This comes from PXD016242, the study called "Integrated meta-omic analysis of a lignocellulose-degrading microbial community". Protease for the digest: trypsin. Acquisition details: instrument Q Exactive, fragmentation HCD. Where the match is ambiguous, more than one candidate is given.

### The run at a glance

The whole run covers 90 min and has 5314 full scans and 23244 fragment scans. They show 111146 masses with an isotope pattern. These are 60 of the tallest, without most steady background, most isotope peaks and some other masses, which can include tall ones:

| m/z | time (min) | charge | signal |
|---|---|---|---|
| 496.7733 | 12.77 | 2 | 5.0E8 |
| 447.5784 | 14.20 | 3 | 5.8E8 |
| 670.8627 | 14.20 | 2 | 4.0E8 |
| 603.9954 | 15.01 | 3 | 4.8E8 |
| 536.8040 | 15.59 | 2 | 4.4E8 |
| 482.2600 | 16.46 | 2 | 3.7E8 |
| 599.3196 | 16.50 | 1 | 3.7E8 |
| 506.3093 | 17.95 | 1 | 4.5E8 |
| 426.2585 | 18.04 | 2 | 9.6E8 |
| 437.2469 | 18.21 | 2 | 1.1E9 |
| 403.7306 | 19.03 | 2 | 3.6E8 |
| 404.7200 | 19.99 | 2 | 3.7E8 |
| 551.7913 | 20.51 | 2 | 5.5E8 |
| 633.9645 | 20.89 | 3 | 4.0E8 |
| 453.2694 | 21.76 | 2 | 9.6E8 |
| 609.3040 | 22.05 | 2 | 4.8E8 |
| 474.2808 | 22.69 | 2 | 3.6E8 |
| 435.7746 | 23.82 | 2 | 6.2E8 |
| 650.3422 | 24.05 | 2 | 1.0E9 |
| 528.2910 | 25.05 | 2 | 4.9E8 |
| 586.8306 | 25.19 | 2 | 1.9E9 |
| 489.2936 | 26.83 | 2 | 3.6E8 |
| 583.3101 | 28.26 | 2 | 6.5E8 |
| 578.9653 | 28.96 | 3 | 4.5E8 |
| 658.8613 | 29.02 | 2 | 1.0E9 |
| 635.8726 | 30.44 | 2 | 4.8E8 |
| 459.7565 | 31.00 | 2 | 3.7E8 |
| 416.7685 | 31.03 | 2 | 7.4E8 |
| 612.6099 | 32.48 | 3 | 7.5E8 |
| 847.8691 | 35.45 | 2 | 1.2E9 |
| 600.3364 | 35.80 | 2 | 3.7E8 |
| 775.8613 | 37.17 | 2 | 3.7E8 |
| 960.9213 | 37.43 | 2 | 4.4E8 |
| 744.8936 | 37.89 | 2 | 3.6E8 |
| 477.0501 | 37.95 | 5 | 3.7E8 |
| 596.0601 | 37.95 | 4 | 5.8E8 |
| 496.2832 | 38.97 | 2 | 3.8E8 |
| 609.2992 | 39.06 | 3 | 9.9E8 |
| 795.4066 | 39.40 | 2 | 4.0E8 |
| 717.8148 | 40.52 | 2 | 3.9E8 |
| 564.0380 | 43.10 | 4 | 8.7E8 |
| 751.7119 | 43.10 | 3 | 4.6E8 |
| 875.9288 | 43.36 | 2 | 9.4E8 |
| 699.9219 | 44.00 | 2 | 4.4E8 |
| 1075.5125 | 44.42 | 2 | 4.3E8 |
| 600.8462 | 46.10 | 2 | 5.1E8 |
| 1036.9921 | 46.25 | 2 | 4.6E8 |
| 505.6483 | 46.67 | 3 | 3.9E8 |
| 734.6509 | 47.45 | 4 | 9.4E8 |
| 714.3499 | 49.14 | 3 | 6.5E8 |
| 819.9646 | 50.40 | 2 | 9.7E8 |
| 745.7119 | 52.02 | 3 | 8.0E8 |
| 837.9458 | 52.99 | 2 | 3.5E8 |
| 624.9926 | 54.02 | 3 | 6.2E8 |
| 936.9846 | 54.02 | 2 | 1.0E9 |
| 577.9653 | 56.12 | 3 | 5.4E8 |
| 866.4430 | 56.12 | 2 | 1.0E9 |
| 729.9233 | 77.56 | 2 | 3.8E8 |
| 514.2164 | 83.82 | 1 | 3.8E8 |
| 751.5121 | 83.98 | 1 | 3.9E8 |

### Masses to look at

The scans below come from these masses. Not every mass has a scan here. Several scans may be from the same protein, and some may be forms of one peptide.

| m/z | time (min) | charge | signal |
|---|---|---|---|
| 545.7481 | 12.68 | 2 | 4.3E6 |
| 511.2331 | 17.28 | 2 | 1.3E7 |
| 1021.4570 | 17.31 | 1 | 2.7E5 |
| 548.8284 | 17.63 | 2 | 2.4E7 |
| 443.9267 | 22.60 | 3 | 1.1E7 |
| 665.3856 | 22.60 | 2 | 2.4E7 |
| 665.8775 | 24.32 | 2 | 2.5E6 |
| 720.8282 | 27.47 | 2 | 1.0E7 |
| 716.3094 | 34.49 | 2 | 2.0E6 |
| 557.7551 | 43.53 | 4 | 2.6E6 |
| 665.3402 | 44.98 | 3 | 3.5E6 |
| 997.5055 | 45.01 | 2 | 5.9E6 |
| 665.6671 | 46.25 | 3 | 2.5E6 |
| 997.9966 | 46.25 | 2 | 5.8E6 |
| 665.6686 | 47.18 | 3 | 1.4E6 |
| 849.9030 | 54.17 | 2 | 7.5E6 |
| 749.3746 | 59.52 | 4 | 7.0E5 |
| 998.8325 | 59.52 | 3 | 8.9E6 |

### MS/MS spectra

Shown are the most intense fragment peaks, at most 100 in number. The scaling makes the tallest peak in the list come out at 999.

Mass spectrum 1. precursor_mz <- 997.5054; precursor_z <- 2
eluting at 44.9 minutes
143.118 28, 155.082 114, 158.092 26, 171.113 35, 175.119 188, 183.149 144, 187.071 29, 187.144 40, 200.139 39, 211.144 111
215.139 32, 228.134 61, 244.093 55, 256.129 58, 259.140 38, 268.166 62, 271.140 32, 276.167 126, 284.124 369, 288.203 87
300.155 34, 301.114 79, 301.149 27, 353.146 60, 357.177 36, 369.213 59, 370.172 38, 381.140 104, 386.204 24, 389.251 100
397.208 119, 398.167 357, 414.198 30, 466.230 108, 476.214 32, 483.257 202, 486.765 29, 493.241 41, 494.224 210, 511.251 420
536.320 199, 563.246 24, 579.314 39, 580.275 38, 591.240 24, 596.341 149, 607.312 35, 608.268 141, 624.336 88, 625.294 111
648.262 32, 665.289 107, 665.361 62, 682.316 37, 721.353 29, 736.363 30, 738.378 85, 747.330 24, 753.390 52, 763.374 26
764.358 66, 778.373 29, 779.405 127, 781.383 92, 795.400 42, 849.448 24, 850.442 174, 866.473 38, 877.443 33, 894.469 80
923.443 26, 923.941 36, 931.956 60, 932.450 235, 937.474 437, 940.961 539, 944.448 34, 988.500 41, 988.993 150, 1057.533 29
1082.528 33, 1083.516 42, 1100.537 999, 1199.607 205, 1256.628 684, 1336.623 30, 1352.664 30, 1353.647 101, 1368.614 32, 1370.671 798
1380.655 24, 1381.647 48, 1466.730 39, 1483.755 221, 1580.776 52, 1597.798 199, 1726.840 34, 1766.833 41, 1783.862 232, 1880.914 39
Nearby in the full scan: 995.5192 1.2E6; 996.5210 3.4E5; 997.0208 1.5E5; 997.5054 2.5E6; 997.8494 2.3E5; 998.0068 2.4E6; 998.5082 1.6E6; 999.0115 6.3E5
Ion assignments: 175.119 [y1 +R], 276.167 [y2 +T], 389.251 [y3 +L], 536.320 [y4 +F], 665.361 [y5 +E], 779.405 [y6 +N], 850.442 [y7 +A], 937.474 [y8 +S], 1100.537 [y9 +Y], 1199.607 [y10 +V], 1256.628 [y11 +G], 1370.671 [y12 +N], 1483.755 [y13 +L], 1597.798 [y14 +N], 1726.840 [y15 +E], 1783.862 [y16 +G], 1880.914 [y17 +P], 940.961 [y17++], 211.144 [b2 +IP], 268.166 [b3 +G], 397.208 [b4 +E], 511.251 [b5 +N], 624.336 [b6 +L], 738.378 [b7 +N], 795.400 [b8 +G], 894.469 [b9 +V], 1057.533 [b10 +Y], 158.092 [y1-NH3], 259.140 [y2-NH3], 1082.528 [y9-H2O], 1083.516 [y9-NH3], 1352.664 [y12-H2O], 1353.647 [y12-NH3], 1466.730 [y13-NH3], 1580.776 [y14-NH3], 1766.833 [y16-NH3], 931.956 [y17-H2O++], 932.450 [y17-NH3++], 493.241 [b5-H2O], 494.224 [b5-NH3], 607.312 [b6-NH3], 721.353 [b7-NH3], 778.373 [b8-NH3], 877.443 [b9-NH3], 183.149 [a2], 369.213 [a4], 483.257 [a5], 596.341 [a6], 866.473 [a9], 988.500 [precursor-H2O++], 988.993 [precursor-NH3++], 155.082 [int. PG], 187.071 [int. GE], 187.144 [int. LT-CO], 200.139 [int. NL-CO], 215.139 [int. LT], 228.134 [int. NL], 244.093 [int. EN], 271.140 [int. NGV], 284.124 [int. PGE], 301.114 [int. GEN], 357.177 [int. ENL], 398.167 [int. PGEN], 414.198 [int. GENL], 625.294 [int. PGENLN]
First choice: IPGENLNGVYSANEFLTR [0.99]
From: Glutamate synthase (NADPH), homotetrameric (Cthe_0372, A3DCD1, Acetivibrio thermocellus)

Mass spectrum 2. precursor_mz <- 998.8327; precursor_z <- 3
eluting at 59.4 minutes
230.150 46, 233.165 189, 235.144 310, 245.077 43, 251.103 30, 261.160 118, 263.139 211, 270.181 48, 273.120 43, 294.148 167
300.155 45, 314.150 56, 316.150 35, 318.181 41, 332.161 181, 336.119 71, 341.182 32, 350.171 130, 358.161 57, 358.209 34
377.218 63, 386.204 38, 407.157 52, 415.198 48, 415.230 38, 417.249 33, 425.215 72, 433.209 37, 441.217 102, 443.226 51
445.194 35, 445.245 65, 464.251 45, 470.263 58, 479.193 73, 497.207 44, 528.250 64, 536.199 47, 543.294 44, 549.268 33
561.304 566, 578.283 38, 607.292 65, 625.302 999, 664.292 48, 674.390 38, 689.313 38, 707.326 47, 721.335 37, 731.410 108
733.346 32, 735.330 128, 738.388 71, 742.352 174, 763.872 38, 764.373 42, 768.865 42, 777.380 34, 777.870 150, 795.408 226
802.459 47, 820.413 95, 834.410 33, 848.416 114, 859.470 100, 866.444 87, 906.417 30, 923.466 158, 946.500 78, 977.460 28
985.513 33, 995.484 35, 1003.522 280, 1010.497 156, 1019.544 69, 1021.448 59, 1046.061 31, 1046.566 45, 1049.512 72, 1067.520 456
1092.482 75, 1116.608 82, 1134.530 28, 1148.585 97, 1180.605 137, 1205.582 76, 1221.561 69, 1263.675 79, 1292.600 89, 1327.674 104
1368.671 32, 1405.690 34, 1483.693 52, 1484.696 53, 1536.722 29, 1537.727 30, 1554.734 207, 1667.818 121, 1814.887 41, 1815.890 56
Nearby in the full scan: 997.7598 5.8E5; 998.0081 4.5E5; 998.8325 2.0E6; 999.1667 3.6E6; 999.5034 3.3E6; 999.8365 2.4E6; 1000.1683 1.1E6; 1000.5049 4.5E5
Ion assignments: 294.148 [y2 +M[Oxidation]K], 441.217 [y3 +F], 528.250 [y4 +S], 625.302 [y5 +P], 738.388 [y6 +L], 795.408 [y7 +G], 866.444 [y8 +A], 923.466 [y9 +G], 1010.497 [y10 +S], 1067.520 [y11 +G], 1180.605 [y12 +I], 1327.674 [y13 +F], 263.139 [b2 +VY], 350.171 [b3 +S], 578.283 [b5 +ID], 707.326 [b6 +E], 820.413 [b7 +L], 1019.544 [b9 +KA], 1148.585 [b10 +E], 1368.671 [b12 +GY], 1483.693 [b13 +D], 742.352 [b13++], 1554.734 [b14 +A], 777.870 [b14++], 1667.818 [b15 +I], 834.410 [b15++], 1814.887 [b16 +F], 230.150 [y2-CH4SO], 377.218 [y3-CH4SO], 464.251 [y4-CH4SO], 561.304 [y5-CH4SO], 607.292 [y5-H2O], 674.390 [y6-CH4SO], 731.410 [y7-CH4SO], 425.215 [y8-NH3++], 859.470 [y9-CH4SO], 946.500 [y10-CH4SO], 1003.522 [y11-CH4SO], 1049.512 [y11-H2O], 1116.608 [y12-CH4SO], 1263.675 [y13-CH4SO], 332.161 [b3-H2O], 445.245 [b4-H2O], 689.313 [b6-H2O], 733.346 [b13-H2O++], 1536.722 [b14-H2O], 768.865 [b14-H2O++], 235.144 [a2], 233.165 [int. IF-CO], 245.077 [int. DE], 251.103 [int. YS], 261.160 [int. IF], 273.120 [int. GSGA], 300.155 [int. DAI], 316.150 [int. SID], 318.181 [int. FIG], 336.119 [int. GYD], 358.161 [int. IDE], 386.204 [int. KAEG], 407.157 [int. GYDA], 445.194 [int. SIDE], 479.193 [int. PSFM[Oxidation]], 1484.696 [b13 13C], 1537.727 [b14-H2O 13C], 1815.890 [b16 13C]
First choice: VYSIDELKAEGYDAIFIGSGAGLPSFM[Oxidation]K [0.99]
From: Glutamate synthase (NADPH), homotetrameric (Cthe_0372, A3DCD1, Acetivibrio thermocellus)

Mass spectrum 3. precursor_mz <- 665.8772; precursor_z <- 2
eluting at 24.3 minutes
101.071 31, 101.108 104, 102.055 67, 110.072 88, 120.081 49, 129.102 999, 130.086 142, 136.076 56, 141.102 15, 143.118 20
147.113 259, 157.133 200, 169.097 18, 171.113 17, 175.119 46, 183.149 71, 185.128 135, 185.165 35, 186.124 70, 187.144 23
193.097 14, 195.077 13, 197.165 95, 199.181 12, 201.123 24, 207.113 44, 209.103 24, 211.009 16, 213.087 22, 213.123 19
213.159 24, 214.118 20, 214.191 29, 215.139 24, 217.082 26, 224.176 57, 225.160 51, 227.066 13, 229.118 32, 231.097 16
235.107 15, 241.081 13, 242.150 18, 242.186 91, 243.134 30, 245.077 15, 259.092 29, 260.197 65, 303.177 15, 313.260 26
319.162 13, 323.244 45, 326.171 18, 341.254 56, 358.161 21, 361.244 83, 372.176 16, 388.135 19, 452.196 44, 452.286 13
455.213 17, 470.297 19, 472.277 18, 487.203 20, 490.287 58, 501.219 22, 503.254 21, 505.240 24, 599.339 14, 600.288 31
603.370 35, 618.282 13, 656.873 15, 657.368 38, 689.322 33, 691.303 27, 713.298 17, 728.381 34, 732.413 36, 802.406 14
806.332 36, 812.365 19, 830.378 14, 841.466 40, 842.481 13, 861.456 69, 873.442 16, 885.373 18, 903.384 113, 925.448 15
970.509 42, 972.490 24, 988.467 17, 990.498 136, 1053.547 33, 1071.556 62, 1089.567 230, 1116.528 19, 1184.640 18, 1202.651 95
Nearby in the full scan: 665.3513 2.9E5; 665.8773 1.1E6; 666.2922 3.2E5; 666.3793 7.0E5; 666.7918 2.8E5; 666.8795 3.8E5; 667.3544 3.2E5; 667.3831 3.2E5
Ion assignments: 147.113 [y1 +K], 260.197 [y2 +I], 361.244 [y3 +T], 490.287 [y4 +E], 603.370 [y5 +I], 732.413 [y6 +E], 861.456 [y7 +E], 990.498 [y8 +Q[Deamidated]], 1089.567 [y9 +V], 1202.651 [y10 +L], 242.186 [b2 +KL], 341.254 [b3 +V], 470.297 [b4 +Q[Deamidated]], 599.339 [b5 +E], 728.381 [b6 +E], 841.466 [b7 +I], 970.509 [b8 +E], 1071.556 [b9 +T], 1184.640 [b10 +I], 129.102 [y1-H2O], 130.086 [y1-NH3], 472.277 [y4-H2O], 972.490 [y8-H2O], 224.176 [b2-H2O], 225.160 [b2-NH3], 323.244 [b3-H2O], 452.286 [b4-H2O], 1053.547 [b9-H2O], 101.108 [a1], 214.191 [a2], 313.260 [a3], 656.873 [precursor-H2O++], 657.368 [precursor-NH3++], 358.161 [int. VQ[Deamidated]E], 372.176 [int. EEI], 388.135 [int. Q[Deamidated]EE], 487.203 [int. VQ[Deamidated]EE], 501.219 [int. Q[Deamidated]EEI], 102.055 [imm E]
First choice: KLVQ[Deamidated]EEIETIK [0.99]
From: Glutamate synthase (NADPH), homotetrameric (Cthe_0372, A3DCD1, Acetivibrio thermocellus)

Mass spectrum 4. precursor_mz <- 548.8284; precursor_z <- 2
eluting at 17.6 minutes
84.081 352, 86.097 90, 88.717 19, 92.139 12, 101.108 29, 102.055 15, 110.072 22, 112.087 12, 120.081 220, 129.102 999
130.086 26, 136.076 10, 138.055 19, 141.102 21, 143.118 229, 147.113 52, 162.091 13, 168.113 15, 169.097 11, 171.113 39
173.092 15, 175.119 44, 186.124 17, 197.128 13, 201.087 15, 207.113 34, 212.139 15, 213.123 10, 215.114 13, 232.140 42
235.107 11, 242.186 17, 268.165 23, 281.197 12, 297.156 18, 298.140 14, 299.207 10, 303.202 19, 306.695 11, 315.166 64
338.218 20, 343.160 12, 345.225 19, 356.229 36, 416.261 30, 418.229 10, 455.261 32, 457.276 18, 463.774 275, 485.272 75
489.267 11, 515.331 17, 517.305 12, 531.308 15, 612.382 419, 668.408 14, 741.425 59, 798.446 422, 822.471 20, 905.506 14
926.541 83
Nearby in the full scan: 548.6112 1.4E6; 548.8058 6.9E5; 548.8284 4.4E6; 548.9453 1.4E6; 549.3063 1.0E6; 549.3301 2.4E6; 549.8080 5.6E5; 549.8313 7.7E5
Ion assignments: 175.119 [y1 +R], 232.140 [y2 +G], 345.225 [y3 +I], 416.261 [y4 +A], 515.331 [y5 +V], 612.382 [y6 +P], 306.695 [y6++], 741.425 [y7 +E], 798.446 [y8 +G], 926.541 [y9 +K], 463.774 [y9++], 171.113 [b2 +GI], 299.207 [b3 +K], 356.229 [b4 +G], 485.272 [b5 +E], 215.114 [y2-NH3], 455.261 [y9-NH3++], 281.197 [b3-H2O], 338.218 [b4-H2O], 905.506 [b10-NH3], 143.118 [a2], 457.276 [a5], 186.124 [int. KG], 197.128 [int. PV], 242.186 [int. IK], 268.165 [int. PVA], 297.156 [int. KGE-H2O], 315.166 [int. KGE], 84.081 [imm K-NH3], 86.097 [imm L/I], 101.108 [imm K], 102.055 [imm E], 112.087 [imm R-NH3]
First choice: GIKGEPVAIGR [0.99]
From: Glutamate synthase (NADPH), homotetrameric (Cthe_0372, A3DCD1, Acetivibrio thermocellus)

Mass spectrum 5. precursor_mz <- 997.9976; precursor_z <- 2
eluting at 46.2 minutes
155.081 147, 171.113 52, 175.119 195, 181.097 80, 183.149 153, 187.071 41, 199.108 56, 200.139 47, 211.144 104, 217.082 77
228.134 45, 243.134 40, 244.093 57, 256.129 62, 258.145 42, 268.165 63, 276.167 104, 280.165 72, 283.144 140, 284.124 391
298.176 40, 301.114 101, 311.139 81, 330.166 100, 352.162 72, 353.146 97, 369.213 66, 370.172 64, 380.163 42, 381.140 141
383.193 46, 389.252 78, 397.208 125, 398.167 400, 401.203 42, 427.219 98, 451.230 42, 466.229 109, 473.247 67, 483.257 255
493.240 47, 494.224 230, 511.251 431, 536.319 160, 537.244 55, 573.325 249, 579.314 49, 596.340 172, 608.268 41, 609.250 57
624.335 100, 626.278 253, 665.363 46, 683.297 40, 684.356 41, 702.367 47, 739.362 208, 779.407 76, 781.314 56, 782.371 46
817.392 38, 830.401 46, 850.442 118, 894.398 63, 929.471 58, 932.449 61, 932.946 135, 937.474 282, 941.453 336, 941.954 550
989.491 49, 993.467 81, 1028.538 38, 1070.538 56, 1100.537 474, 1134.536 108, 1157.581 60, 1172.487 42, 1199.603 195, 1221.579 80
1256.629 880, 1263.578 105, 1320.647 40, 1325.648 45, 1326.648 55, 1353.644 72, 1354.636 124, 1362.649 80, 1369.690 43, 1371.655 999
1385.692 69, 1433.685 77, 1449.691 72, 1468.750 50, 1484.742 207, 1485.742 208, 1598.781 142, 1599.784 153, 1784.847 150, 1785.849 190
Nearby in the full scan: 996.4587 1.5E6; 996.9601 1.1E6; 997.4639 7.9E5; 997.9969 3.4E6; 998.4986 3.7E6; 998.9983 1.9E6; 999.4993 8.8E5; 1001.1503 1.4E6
Against scan 1, the neutral mass is about 0.98 Da heavier. The peaks in common include scan 1's y4, y5, y6, y7, y8, y9, y10 and y11. Moved by the same mass: scan 1's b7 to 739.362, y12 to 1371.655, y13 to 1484.742, y14 to 1598.781, y16 to 1784.847.
Ion assignments: 175.119 [y1 +R], 276.167 [y2 +T], 389.252 [y3 +L], 536.319 [y4 +F], 665.363 [y5 +E], 779.407 [y6 +N], 850.442 [y7 +A], 937.474 [y8 +S], 1100.537 [y9 +Y], 1199.603 [y10 +V], 1256.629 [y11 +G], 1371.655 [y12 +N[Deamidated]], 1484.742 [y13 +L], 1598.781 [y14 +N], 1784.847 [y16 +GE], 941.453 [y17++ +P], 211.144 [b2 +IP], 268.165 [b3 +G], 397.208 [b4 +E], 511.251 [b5 +N], 624.335 [b6 +L], 739.362 [b7 +N[Deamidated]], 1353.644 [y12-H2O], 1354.636 [y12-NH3], 932.449 [y17-H2O++], 932.946 [y17-NH3++], 493.240 [b5-H2O], 494.224 [b5-NH3], 183.149 [a2], 369.213 [a4], 483.257 [a5], 596.340 [a6], 989.491 [precursor-NH3++], 155.081 [int. PG], 187.071 [int. GE], 200.139 [int. NL-CO], 228.134 [int. NL], 244.093 [int. EN], 284.124 [int. PGE], 301.114 [int. GEN], 398.167 [int. PGEN], 626.278 [int. PGENLN[Deamidated]], 941.954 [y17++ 13C], 1485.742 [y13 13C], 1599.784 [y14 13C], 1785.849 [y16 13C]
First choice: IPGENLN[Deamidated]GVYSANEFLTR [0.99]
From: Glutamate synthase (NADPH), homotetrameric (Cthe_0372, A3DCD1, Acetivibrio thermocellus)

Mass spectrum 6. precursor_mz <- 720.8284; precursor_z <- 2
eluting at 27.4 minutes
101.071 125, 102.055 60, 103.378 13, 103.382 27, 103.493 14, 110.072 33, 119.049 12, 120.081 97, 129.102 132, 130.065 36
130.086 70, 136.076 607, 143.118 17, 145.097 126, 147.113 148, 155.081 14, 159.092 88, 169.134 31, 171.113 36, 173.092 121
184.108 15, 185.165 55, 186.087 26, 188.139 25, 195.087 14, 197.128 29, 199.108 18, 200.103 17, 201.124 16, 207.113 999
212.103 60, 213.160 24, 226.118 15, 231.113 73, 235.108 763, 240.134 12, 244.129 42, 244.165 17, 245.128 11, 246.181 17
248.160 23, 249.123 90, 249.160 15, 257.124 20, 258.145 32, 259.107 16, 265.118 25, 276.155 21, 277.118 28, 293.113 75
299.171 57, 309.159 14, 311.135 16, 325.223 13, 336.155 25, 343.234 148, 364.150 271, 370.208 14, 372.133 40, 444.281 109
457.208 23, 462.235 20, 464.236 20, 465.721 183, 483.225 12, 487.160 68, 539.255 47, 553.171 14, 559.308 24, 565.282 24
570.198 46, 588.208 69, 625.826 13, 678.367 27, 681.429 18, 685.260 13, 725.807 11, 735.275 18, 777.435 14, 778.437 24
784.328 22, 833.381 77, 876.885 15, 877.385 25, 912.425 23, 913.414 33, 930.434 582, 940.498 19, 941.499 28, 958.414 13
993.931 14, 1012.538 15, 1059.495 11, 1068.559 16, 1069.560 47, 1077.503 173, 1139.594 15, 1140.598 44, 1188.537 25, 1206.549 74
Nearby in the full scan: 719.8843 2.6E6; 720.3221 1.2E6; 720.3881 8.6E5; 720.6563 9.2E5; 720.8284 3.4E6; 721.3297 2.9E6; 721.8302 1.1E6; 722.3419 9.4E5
Ion assignments: 147.113 [y1 +K], 246.181 [y2 +V], 343.234 [y3 +P], 444.281 [y4 +T], 559.308 [y5 +D], 833.381 [y7 +NC[Carbamidomethyl]], 930.434 [y8 +P], 465.721 [y8++], 1077.503 [y9 +F], 539.255 [y9++], 1206.549 [y10 +E], 235.108 [b2 +AY], 364.150 [b3 +E], 129.102 [y1-H2O], 130.086 [y1-NH3], 325.223 [y3-H2O], 912.425 [y8-H2O], 913.414 [y8-NH3], 457.208 [y8-NH3++], 1059.495 [y9-H2O], 1188.537 [y10-H2O], 207.113 [a2], 336.155 [a3], 169.134 [int. PV-CO], 184.108 [int. PN-CO], 197.128 [int. PV], 199.108 [int. TP], 212.103 [int. PN], 245.128 [int. FP], 249.123 [int. EF-CO], 259.107 [int. EF-H2O], 265.118 [int. YE-CO], 277.118 [int. EF], 293.113 [int. YE], 372.133 [int. PNC[Carbamidomethyl]], 487.160 [int. PNC[Carbamidomethyl]D], 588.208 [int. PNC[Carbamidomethyl]DT], 685.260 [int. PNC[Carbamidomethyl]DTP], 102.055 [imm E], 120.081 [imm F], 136.076 [imm Y]
First choice: AYEFPNC[Carbamidomethyl]DTPVK [0.99]
From: Glutamate synthase (NADPH), homotetrameric (Cthe_0372, A3DCD1, Acetivibrio thermocellus)
Likely also present: LGQAGAYVLTSETK (2+, m/z 719.38): 171.113 [b2], 248.160 [y2], 299.171 [b3], 370.208 [b4], 464.236 [y4], 565.282 [y5], 678.367 [y6], 777.435 [y7], 940.498 [y8], 1068.559 [y10], 1139.594 [y11]

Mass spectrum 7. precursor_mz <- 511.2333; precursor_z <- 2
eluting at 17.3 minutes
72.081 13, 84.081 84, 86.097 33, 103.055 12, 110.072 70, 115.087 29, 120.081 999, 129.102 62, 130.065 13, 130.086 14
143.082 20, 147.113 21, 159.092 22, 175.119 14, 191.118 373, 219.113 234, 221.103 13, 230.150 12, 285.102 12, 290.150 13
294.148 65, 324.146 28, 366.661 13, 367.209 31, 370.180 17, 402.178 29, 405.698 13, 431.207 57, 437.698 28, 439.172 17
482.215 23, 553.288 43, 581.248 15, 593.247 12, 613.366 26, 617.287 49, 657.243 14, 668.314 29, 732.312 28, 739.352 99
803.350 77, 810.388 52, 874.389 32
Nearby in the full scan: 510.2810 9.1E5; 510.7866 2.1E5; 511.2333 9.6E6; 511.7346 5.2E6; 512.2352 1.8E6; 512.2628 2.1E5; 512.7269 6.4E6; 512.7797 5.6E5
Ion assignments: 147.113 [y1 +K], 294.148 [y2 +M[Oxidation]], 431.207 [y3 +H], 617.287 [y4 +W], 732.312 [y5 +D], 366.661 [y5++], 803.350 [y6 +A], 402.178 [y6++], 874.389 [y7 +A], 437.698 [y7++], 219.113 [b2 +FA], 290.150 [b3 +A], 129.102 [y1-H2O], 130.086 [y1-NH3], 230.150 [y2-CH4SO], 367.209 [y3-CH4SO], 553.288 [y4-CH4SO], 668.314 [y5-CH4SO], 739.352 [y6-CH4SO], 370.180 [y6-CH4SO++], 810.388 [y7-CH4SO], 405.698 [y7-CH4SO++], 191.118 [a2], 115.087 [int. AA-CO], 143.082 [int. AA], 285.102 [int. HM[Oxidation]], 324.146 [int. WH], 439.172 [int. DWH], 84.081 [imm K-NH3], 110.072 [imm H], 120.081 [imm F], 159.092 [imm W]
First choice: FAADWHM[Oxidation]K [0.99]
From: Glutamate synthase (NADPH), homotetrameric (Cthe_0372, A3DCD1, Acetivibrio thermocellus)

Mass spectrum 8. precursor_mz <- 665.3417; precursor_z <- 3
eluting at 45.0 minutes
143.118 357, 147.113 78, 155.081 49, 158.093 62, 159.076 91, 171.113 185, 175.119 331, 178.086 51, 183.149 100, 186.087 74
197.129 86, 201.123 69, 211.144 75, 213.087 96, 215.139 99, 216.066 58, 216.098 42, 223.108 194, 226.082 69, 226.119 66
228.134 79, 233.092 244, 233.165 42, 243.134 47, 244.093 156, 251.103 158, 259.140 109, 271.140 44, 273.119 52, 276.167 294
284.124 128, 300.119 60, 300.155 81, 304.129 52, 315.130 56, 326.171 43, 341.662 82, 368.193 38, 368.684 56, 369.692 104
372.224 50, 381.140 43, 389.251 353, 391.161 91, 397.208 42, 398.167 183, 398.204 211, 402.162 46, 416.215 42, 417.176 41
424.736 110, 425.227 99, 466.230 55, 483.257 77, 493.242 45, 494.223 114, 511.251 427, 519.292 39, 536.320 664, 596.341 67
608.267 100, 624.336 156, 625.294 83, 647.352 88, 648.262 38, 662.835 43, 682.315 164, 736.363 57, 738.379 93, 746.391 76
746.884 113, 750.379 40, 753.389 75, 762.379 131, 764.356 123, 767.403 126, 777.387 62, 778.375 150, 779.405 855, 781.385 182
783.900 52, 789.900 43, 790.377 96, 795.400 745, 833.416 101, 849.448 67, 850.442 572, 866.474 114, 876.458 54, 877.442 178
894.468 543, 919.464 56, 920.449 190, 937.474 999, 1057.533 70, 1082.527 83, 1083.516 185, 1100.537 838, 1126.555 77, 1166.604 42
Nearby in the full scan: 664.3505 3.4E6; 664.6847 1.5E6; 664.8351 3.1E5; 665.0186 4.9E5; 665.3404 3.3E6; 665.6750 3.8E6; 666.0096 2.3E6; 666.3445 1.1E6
The same neutral mass as scan 1, in a different charge state and at about the same time. The peaks in common include that scan's y1, y2, y3, y4, y6, y7, y8 and y9.
Ion assignments: 175.119 [y1 +R], 276.167 [y2 +T], 389.251 [y3 +L], 536.320 [y4 +F], 779.405 [y6 +NE], 850.442 [y7 +A], 937.474 [y8 +S], 1100.537 [y9 +Y], 211.144 [b2 +IP], 397.208 [b4 +GE], 511.251 [b5 +N], 624.336 [b6 +L], 738.379 [b7 +N], 795.400 [b8 +G], 894.468 [b9 +V], 1057.533 [b10 +Y], 158.093 [y1-NH3], 259.140 [y2-NH3], 372.224 [y3-NH3], 519.292 [y4-NH3], 647.352 [y5-H2O], 762.379 [y6-NH3], 833.416 [y7-NH3], 919.464 [y8-H2O], 920.449 [y8-NH3], 1082.527 [y9-H2O], 1083.516 [y9-NH3], 493.242 [b5-H2O], 494.223 [b5-NH3], 777.387 [b8-H2O], 778.375 [b8-NH3], 876.458 [b9-H2O], 877.442 [b9-NH3], 1126.555 [b11-H2O], 183.149 [a2], 483.257 [a5], 596.341 [a6], 767.403 [a8], 866.474 [a9], 155.081 [int. PG], 159.076 [int. SA], 186.087 [int. AN], 197.129 [int. LT-H2O], 215.139 [int. LT], 216.098 [int. EN-CO], 223.108 [int. YS-CO], 226.082 [int. EN-H2O], 228.134 [int. NL], 233.092 [int. YS-H2O], 244.093 [int. EN], 251.103 [int. YS], 271.140 [int. NGV], 273.119 [int. SAN], 284.124 [int. PGE], 315.130 [int. ANE], 391.161 [int. NEF], 398.167 [int. PGEN], 402.162 [int. SANE], 625.294 [int. PGENLN]
First choice: IPGENLNGVYSANEFLTR [0.98]
From: Glutamate synthase (NADPH), homotetrameric (Cthe_0372, A3DCD1, Acetivibrio thermocellus)

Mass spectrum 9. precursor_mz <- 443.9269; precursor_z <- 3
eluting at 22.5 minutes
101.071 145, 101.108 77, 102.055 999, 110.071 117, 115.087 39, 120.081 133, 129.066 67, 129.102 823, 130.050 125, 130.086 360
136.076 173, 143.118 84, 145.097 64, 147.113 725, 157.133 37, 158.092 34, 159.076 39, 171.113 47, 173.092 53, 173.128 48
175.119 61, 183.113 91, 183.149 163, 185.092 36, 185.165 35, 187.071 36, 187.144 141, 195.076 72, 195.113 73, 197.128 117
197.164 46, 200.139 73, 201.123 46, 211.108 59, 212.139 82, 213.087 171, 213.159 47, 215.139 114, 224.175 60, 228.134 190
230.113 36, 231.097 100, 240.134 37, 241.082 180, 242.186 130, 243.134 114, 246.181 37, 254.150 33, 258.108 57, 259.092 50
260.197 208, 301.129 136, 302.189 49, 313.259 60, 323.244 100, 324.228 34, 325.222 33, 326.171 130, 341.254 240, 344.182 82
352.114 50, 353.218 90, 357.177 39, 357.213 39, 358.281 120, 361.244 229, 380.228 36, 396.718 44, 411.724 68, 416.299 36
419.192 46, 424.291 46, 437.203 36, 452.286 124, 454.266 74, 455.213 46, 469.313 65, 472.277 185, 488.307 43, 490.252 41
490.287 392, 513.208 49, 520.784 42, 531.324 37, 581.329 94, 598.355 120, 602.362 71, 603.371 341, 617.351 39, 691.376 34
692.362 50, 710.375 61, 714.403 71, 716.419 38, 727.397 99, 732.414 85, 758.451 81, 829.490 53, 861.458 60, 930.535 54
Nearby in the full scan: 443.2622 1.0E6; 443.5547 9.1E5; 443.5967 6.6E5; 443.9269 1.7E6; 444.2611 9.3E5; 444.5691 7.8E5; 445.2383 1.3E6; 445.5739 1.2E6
Compared with scan 3, this peptide measures about 0.98 Da lighter. Recurring here: scan 3's b3, y1, y2, y3, y4, y5, y6 and y7. Moved by the same mass: scan 3's b4 to 469.313, b5 to 598.355, b6 to 727.397.
Ion assignments: 147.113 [y1 +K], 260.197 [y2 +I], 361.244 [y3 +T], 490.287 [y4 +E], 603.371 [y5 +I], 302.189 [y5++], 732.414 [y6 +E], 861.458 [y7 +E], 242.186 [b2 +KL], 341.254 [b3 +V], 469.313 [b4 +Q], 598.355 [b5 +E], 727.397 [b6 +E], 129.102 [y1-H2O], 130.086 [y1-NH3], 472.277 [y4-H2O], 714.403 [y6-H2O], 224.175 [b2-H2O], 323.244 [b3-H2O], 324.228 [b3-NH3], 452.286 [b4-NH3], 581.329 [b5-NH3], 710.375 [b6-NH3], 101.108 [a1], 313.259 [a3], 326.171 [int. IET-H2O], 344.182 [int. IET], 357.177 [int. VQE], 101.071 [imm Q], 102.055 [imm E]
First choice: KLVQEEIETIK [0.99]
From: Glutamate synthase (NADPH), homotetrameric (Cthe_0372, A3DCD1, Acetivibrio thermocellus)

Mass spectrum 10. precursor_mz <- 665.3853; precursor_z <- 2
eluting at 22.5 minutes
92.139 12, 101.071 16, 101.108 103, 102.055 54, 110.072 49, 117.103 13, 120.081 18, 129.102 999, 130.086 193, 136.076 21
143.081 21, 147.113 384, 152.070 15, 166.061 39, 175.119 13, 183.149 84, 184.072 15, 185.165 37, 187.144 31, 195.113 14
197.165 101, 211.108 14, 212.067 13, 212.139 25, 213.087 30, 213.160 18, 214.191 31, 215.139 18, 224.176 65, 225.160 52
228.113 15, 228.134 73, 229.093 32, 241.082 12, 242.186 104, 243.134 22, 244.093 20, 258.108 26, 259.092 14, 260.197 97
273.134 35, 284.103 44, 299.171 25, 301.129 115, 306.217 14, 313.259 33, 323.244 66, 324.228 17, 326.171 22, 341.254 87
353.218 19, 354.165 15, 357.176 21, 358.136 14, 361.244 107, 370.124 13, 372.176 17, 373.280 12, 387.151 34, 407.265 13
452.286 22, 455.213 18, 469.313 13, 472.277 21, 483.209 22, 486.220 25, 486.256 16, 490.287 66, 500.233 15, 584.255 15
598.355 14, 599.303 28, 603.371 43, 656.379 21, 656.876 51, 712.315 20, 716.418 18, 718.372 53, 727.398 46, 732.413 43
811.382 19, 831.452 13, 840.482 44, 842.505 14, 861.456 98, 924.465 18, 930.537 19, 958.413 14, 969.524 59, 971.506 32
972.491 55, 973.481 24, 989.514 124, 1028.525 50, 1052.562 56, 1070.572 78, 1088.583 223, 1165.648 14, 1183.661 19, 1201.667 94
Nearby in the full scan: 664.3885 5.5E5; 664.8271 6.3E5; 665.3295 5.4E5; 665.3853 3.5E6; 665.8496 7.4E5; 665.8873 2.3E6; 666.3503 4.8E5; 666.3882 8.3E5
Same neutral mass as scan 9, at another charge and at about the same time. Recurring here: that scan's b6, y1, y2, y3, y4, y5, y6 and y7.
Ion assignments: 147.113 [y1 +K], 260.197 [y2 +I], 361.244 [y3 +T], 490.287 [y4 +E], 603.371 [y5 +I], 732.413 [y6 +E], 861.456 [y7 +E], 989.514 [y8 +Q], 1088.583 [y9 +V], 1201.667 [y10 +L], 242.186 [b2 +KL], 341.254 [b3 +V], 469.313 [b4 +Q], 598.355 [b5 +E], 727.398 [b6 +E], 840.482 [b7 +I], 969.524 [b8 +E], 1070.572 [b9 +T], 1183.661 [b10 +I], 129.102 [y1-H2O], 130.086 [y1-NH3], 472.277 [y4-H2O], 971.506 [y8-H2O], 972.491 [y8-NH3], 486.256 [y8-H2O++], 224.176 [b2-H2O], 225.160 [b2-NH3], 323.244 [b3-H2O], 324.228 [b3-NH3], 452.286 [b4-NH3], 1052.562 [b9-H2O], 1165.648 [b10-H2O], 101.108 [a1], 214.191 [a2], 313.259 [a3], 656.379 [precursor-H2O++], 656.876 [precursor-NH3++], 185.165 [int. LV-CO], 187.144 [int. TI-CO], 213.160 [int. LV], 215.139 [int. TI], 228.134 [int. VQ], 241.082 [int. EE-H2O], 243.134 [int. EI], 258.108 [int. QE], 259.092 [int. EE], 354.165 [int. EEI-H2O], 357.176 [int. VQE], 372.176 [int. EEI], 387.151 [int. QEE], 486.220 [int. VQEE], 500.233 [int. QEEI], 101.071 [imm Q], 102.055 [imm E]
First choice: KLVQEEIETIK [0.99]
From: Glutamate synthase (NADPH), homotetrameric (Cthe_0372, A3DCD1, Acetivibrio thermocellus)

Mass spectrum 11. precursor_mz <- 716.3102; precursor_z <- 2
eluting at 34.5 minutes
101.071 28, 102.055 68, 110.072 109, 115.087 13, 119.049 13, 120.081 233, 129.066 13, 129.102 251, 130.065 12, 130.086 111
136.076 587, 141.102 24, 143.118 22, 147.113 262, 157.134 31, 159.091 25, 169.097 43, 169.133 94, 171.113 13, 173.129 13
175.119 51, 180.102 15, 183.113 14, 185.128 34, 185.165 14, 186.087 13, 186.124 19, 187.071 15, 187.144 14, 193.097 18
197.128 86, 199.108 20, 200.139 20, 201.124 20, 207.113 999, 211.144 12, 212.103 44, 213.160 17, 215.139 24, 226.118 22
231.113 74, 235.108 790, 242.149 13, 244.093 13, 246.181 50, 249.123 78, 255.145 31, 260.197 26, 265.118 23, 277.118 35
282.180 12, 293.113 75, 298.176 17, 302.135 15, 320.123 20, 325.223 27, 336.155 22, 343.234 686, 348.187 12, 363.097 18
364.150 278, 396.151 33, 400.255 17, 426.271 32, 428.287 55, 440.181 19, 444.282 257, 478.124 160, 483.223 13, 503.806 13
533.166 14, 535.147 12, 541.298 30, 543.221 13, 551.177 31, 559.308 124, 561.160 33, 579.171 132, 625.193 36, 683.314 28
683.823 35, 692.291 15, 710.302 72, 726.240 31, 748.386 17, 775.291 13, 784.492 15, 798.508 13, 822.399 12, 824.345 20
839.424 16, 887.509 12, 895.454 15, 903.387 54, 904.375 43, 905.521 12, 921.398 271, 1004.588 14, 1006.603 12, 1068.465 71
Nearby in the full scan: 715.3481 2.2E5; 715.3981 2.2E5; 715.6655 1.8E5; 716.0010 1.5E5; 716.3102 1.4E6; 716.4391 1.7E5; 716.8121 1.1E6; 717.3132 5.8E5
Against scan 6, this peptide measures about 9.04 Da lighter. Shared peaks include that scan's b2, b3, y1, y2, y3, y4 and y5. Moved by the same mass: that scan's y7 to 824.345, y8 to 921.398, y9 to 1068.465.
Ion assignments: 147.113 [y1 +K], 246.181 [y2 +V], 343.234 [y3 +P], 444.282 [y4 +T], 559.308 [y5 +D], 710.302 [y6 +C[Trioxidation]], 824.345 [y7 +N], 921.398 [y8 +P], 1068.465 [y9 +F], 235.108 [b2 +AY], 364.150 [b3 +E], 129.102 [y1-H2O], 130.086 [y1-NH3], 325.223 [y3-H2O], 426.271 [y4-H2O], 541.298 [y5-H2O], 692.291 [y6-H2O], 903.387 [y8-H2O], 904.375 [y8-NH3], 207.113 [a2], 336.155 [a3], 169.133 [int. PV-CO], 171.113 [int. TP-CO], 197.128 [int. PV], 199.108 [int. TP], 212.103 [int. PN], 249.123 [int. EF-CO], 265.118 [int. YE-CO], 277.118 [int. EF], 293.113 [int. YE], 298.176 [int. TPV], 363.097 [int. PNC[Trioxidation]], 440.181 [int. YEF], 478.124 [int. PNC[Trioxidation]D], 579.171 [int. PNC[Trioxidation]DT], 102.055 [imm E], 120.081 [imm F], 136.076 [imm Y]
First choice: AYEFPNC[Trioxidation]DTPVK [0.90]
From: Glutamate synthase (NADPH), homotetrameric (Cthe_0372, A3DCD1, Acetivibrio thermocellus)

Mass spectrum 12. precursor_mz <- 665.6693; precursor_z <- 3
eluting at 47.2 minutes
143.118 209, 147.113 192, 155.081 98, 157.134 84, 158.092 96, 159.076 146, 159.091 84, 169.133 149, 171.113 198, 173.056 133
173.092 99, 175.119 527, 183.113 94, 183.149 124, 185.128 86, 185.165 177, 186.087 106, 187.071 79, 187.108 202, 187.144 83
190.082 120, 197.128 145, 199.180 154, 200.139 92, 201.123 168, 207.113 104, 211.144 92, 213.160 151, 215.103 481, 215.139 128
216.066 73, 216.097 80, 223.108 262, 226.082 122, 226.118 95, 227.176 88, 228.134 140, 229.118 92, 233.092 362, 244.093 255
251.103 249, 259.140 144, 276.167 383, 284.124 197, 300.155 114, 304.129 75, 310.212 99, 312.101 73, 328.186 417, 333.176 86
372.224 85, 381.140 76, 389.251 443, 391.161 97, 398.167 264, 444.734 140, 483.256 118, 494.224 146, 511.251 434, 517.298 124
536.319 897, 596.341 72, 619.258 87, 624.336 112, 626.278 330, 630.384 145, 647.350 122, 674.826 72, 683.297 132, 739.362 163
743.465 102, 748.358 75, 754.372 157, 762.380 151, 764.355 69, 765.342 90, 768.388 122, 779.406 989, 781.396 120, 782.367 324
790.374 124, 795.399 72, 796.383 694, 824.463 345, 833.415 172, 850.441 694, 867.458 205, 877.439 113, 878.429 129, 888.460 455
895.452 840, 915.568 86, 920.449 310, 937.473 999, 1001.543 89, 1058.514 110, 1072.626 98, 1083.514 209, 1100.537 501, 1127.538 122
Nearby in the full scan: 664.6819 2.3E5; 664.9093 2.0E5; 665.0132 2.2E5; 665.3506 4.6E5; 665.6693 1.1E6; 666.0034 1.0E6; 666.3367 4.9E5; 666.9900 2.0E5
Same neutral mass as scan 5, in a different charge state. Shared peaks include that scan's y1, y2, y3, y4, y6, y7, y8 and y9.
Ion assignments: 175.119 [y1 +R], 276.167 [y2 +T], 389.251 [y3 +L], 536.319 [y4 +F], 779.406 [y6 +NE], 850.441 [y7 +A], 937.473 [y8 +S], 1100.537 [y9 +Y], 211.144 [b2 +IP], 511.251 [b5 +GEN], 624.336 [b6 +L], 739.362 [b7 +N[Deamidated]], 796.383 [b8 +G], 895.452 [b9 +V], 1058.514 [b10 +Y], 158.092 [y1-NH3], 259.140 [y2-NH3], 372.224 [y3-NH3], 647.350 [y5-H2O], 762.380 [y6-NH3], 833.415 [y7-NH3], 920.449 [y8-NH3], 1083.514 [y9-NH3], 494.224 [b5-NH3], 877.439 [b9-H2O], 878.429 [b9-NH3], 1127.538 [b11-H2O], 183.149 [a2], 483.256 [a5], 596.341 [a6], 768.388 [a8], 867.458 [a9], 155.081 [int. PG], 159.076 [int. SA], 173.056 [int. N[Deamidated]G], 186.087 [int. AN], 187.071 [int. GE], 187.144 [int. LT-CO], 197.128 [int. LT-H2O], 200.139 [int. NL-CO], 201.123 [int. LN[Deamidated]-CO], 215.139 [int. LT], 216.097 [int. EN-CO], 223.108 [int. YS-CO], 226.082 [int. EN-H2O], 228.134 [int. NL], 229.118 [int. LN[Deamidated]], 233.092 [int. YS-H2O], 244.093 [int. EN], 251.103 [int. YS], 284.124 [int. PGE], 391.161 [int. NEF], 398.167 [int. PGEN], 626.278 [int. PGENLN[Deamidated]]
First choice: IPGENLN[Deamidated]GVYSANEFLTR [0.98]
From: Glutamate synthase (NADPH), homotetrameric (Cthe_0372, A3DCD1, Acetivibrio thermocellus)

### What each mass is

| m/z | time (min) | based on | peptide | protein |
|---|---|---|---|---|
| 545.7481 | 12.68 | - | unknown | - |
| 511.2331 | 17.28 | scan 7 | FAADWHM[Oxidation]K | Glutamate synthase (NADPH), homotetrameric (A3DCD1) |
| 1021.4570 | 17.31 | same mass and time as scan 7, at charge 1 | FAADWHM[Oxidation]K | Glutamate synthase (NADPH), homotetrameric (A3DCD1) |
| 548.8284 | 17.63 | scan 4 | GIKGEPVAIGR | Glutamate synthase (NADPH), homotetrameric (A3DCD1) |
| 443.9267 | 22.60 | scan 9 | KLVQEEIETIK | Glutamate synthase (NADPH), homotetrameric (A3DCD1) |
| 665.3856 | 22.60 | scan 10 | KLVQEEIETIK | Glutamate synthase (NADPH), homotetrameric (A3DCD1) |
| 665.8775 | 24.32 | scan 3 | KLVQ[Deamidated]EEIETIK | Glutamate synthase (NADPH), homotetrameric (A3DCD1) |
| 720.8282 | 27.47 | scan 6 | AYEFPNC[Carbamidomethyl]DTPVK | Glutamate synthase (NADPH), homotetrameric (A3DCD1) |
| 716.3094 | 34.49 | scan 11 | AYEFPNC[Trioxidation]DTPVK | Glutamate synthase (NADPH), homotetrameric (A3DCD1) |
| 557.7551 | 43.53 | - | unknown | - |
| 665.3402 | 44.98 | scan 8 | IPGENLNGVYSANEFLTR | Glutamate synthase (NADPH), homotetrameric (A3DCD1) |
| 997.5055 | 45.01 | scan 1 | IPGENLNGVYSANEFLTR | Glutamate synthase (NADPH), homotetrameric (A3DCD1) |
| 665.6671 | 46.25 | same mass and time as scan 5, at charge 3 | IPGENLN[Deamidated]GVYSANEFLTR | Glutamate synthase (NADPH), homotetrameric (A3DCD1) |
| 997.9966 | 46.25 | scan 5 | IPGENLN[Deamidated]GVYSANEFLTR | Glutamate synthase (NADPH), homotetrameric (A3DCD1) |
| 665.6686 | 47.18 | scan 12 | IPGENLN[Deamidated]GVYSANEFLTR | Glutamate synthase (NADPH), homotetrameric (A3DCD1) |
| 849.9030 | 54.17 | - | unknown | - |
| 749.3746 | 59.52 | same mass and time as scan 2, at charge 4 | VYSIDELKAEGYDAIFIGSGAGLPSFM[Oxidation]K | Glutamate synthase (NADPH), homotetrameric (A3DCD1) |
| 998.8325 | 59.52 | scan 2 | VYSIDELKAEGYDAIFIGSGAGLPSFM[Oxidation]K | Glutamate synthase (NADPH), homotetrameric (A3DCD1) |

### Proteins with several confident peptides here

- Scans 1, 2, 3, 4, 5, 6, 7, 8, 9, 10, 11 and 12: 6 peptides of Glutamate synthase (NADPH), homotetrameric (Cthe_0372, A3DCD1, Acetivibrio thermocellus). These scans cover residues 106-116, 120-127, 191-201, 216-261 and 267-278 of its 464 residues.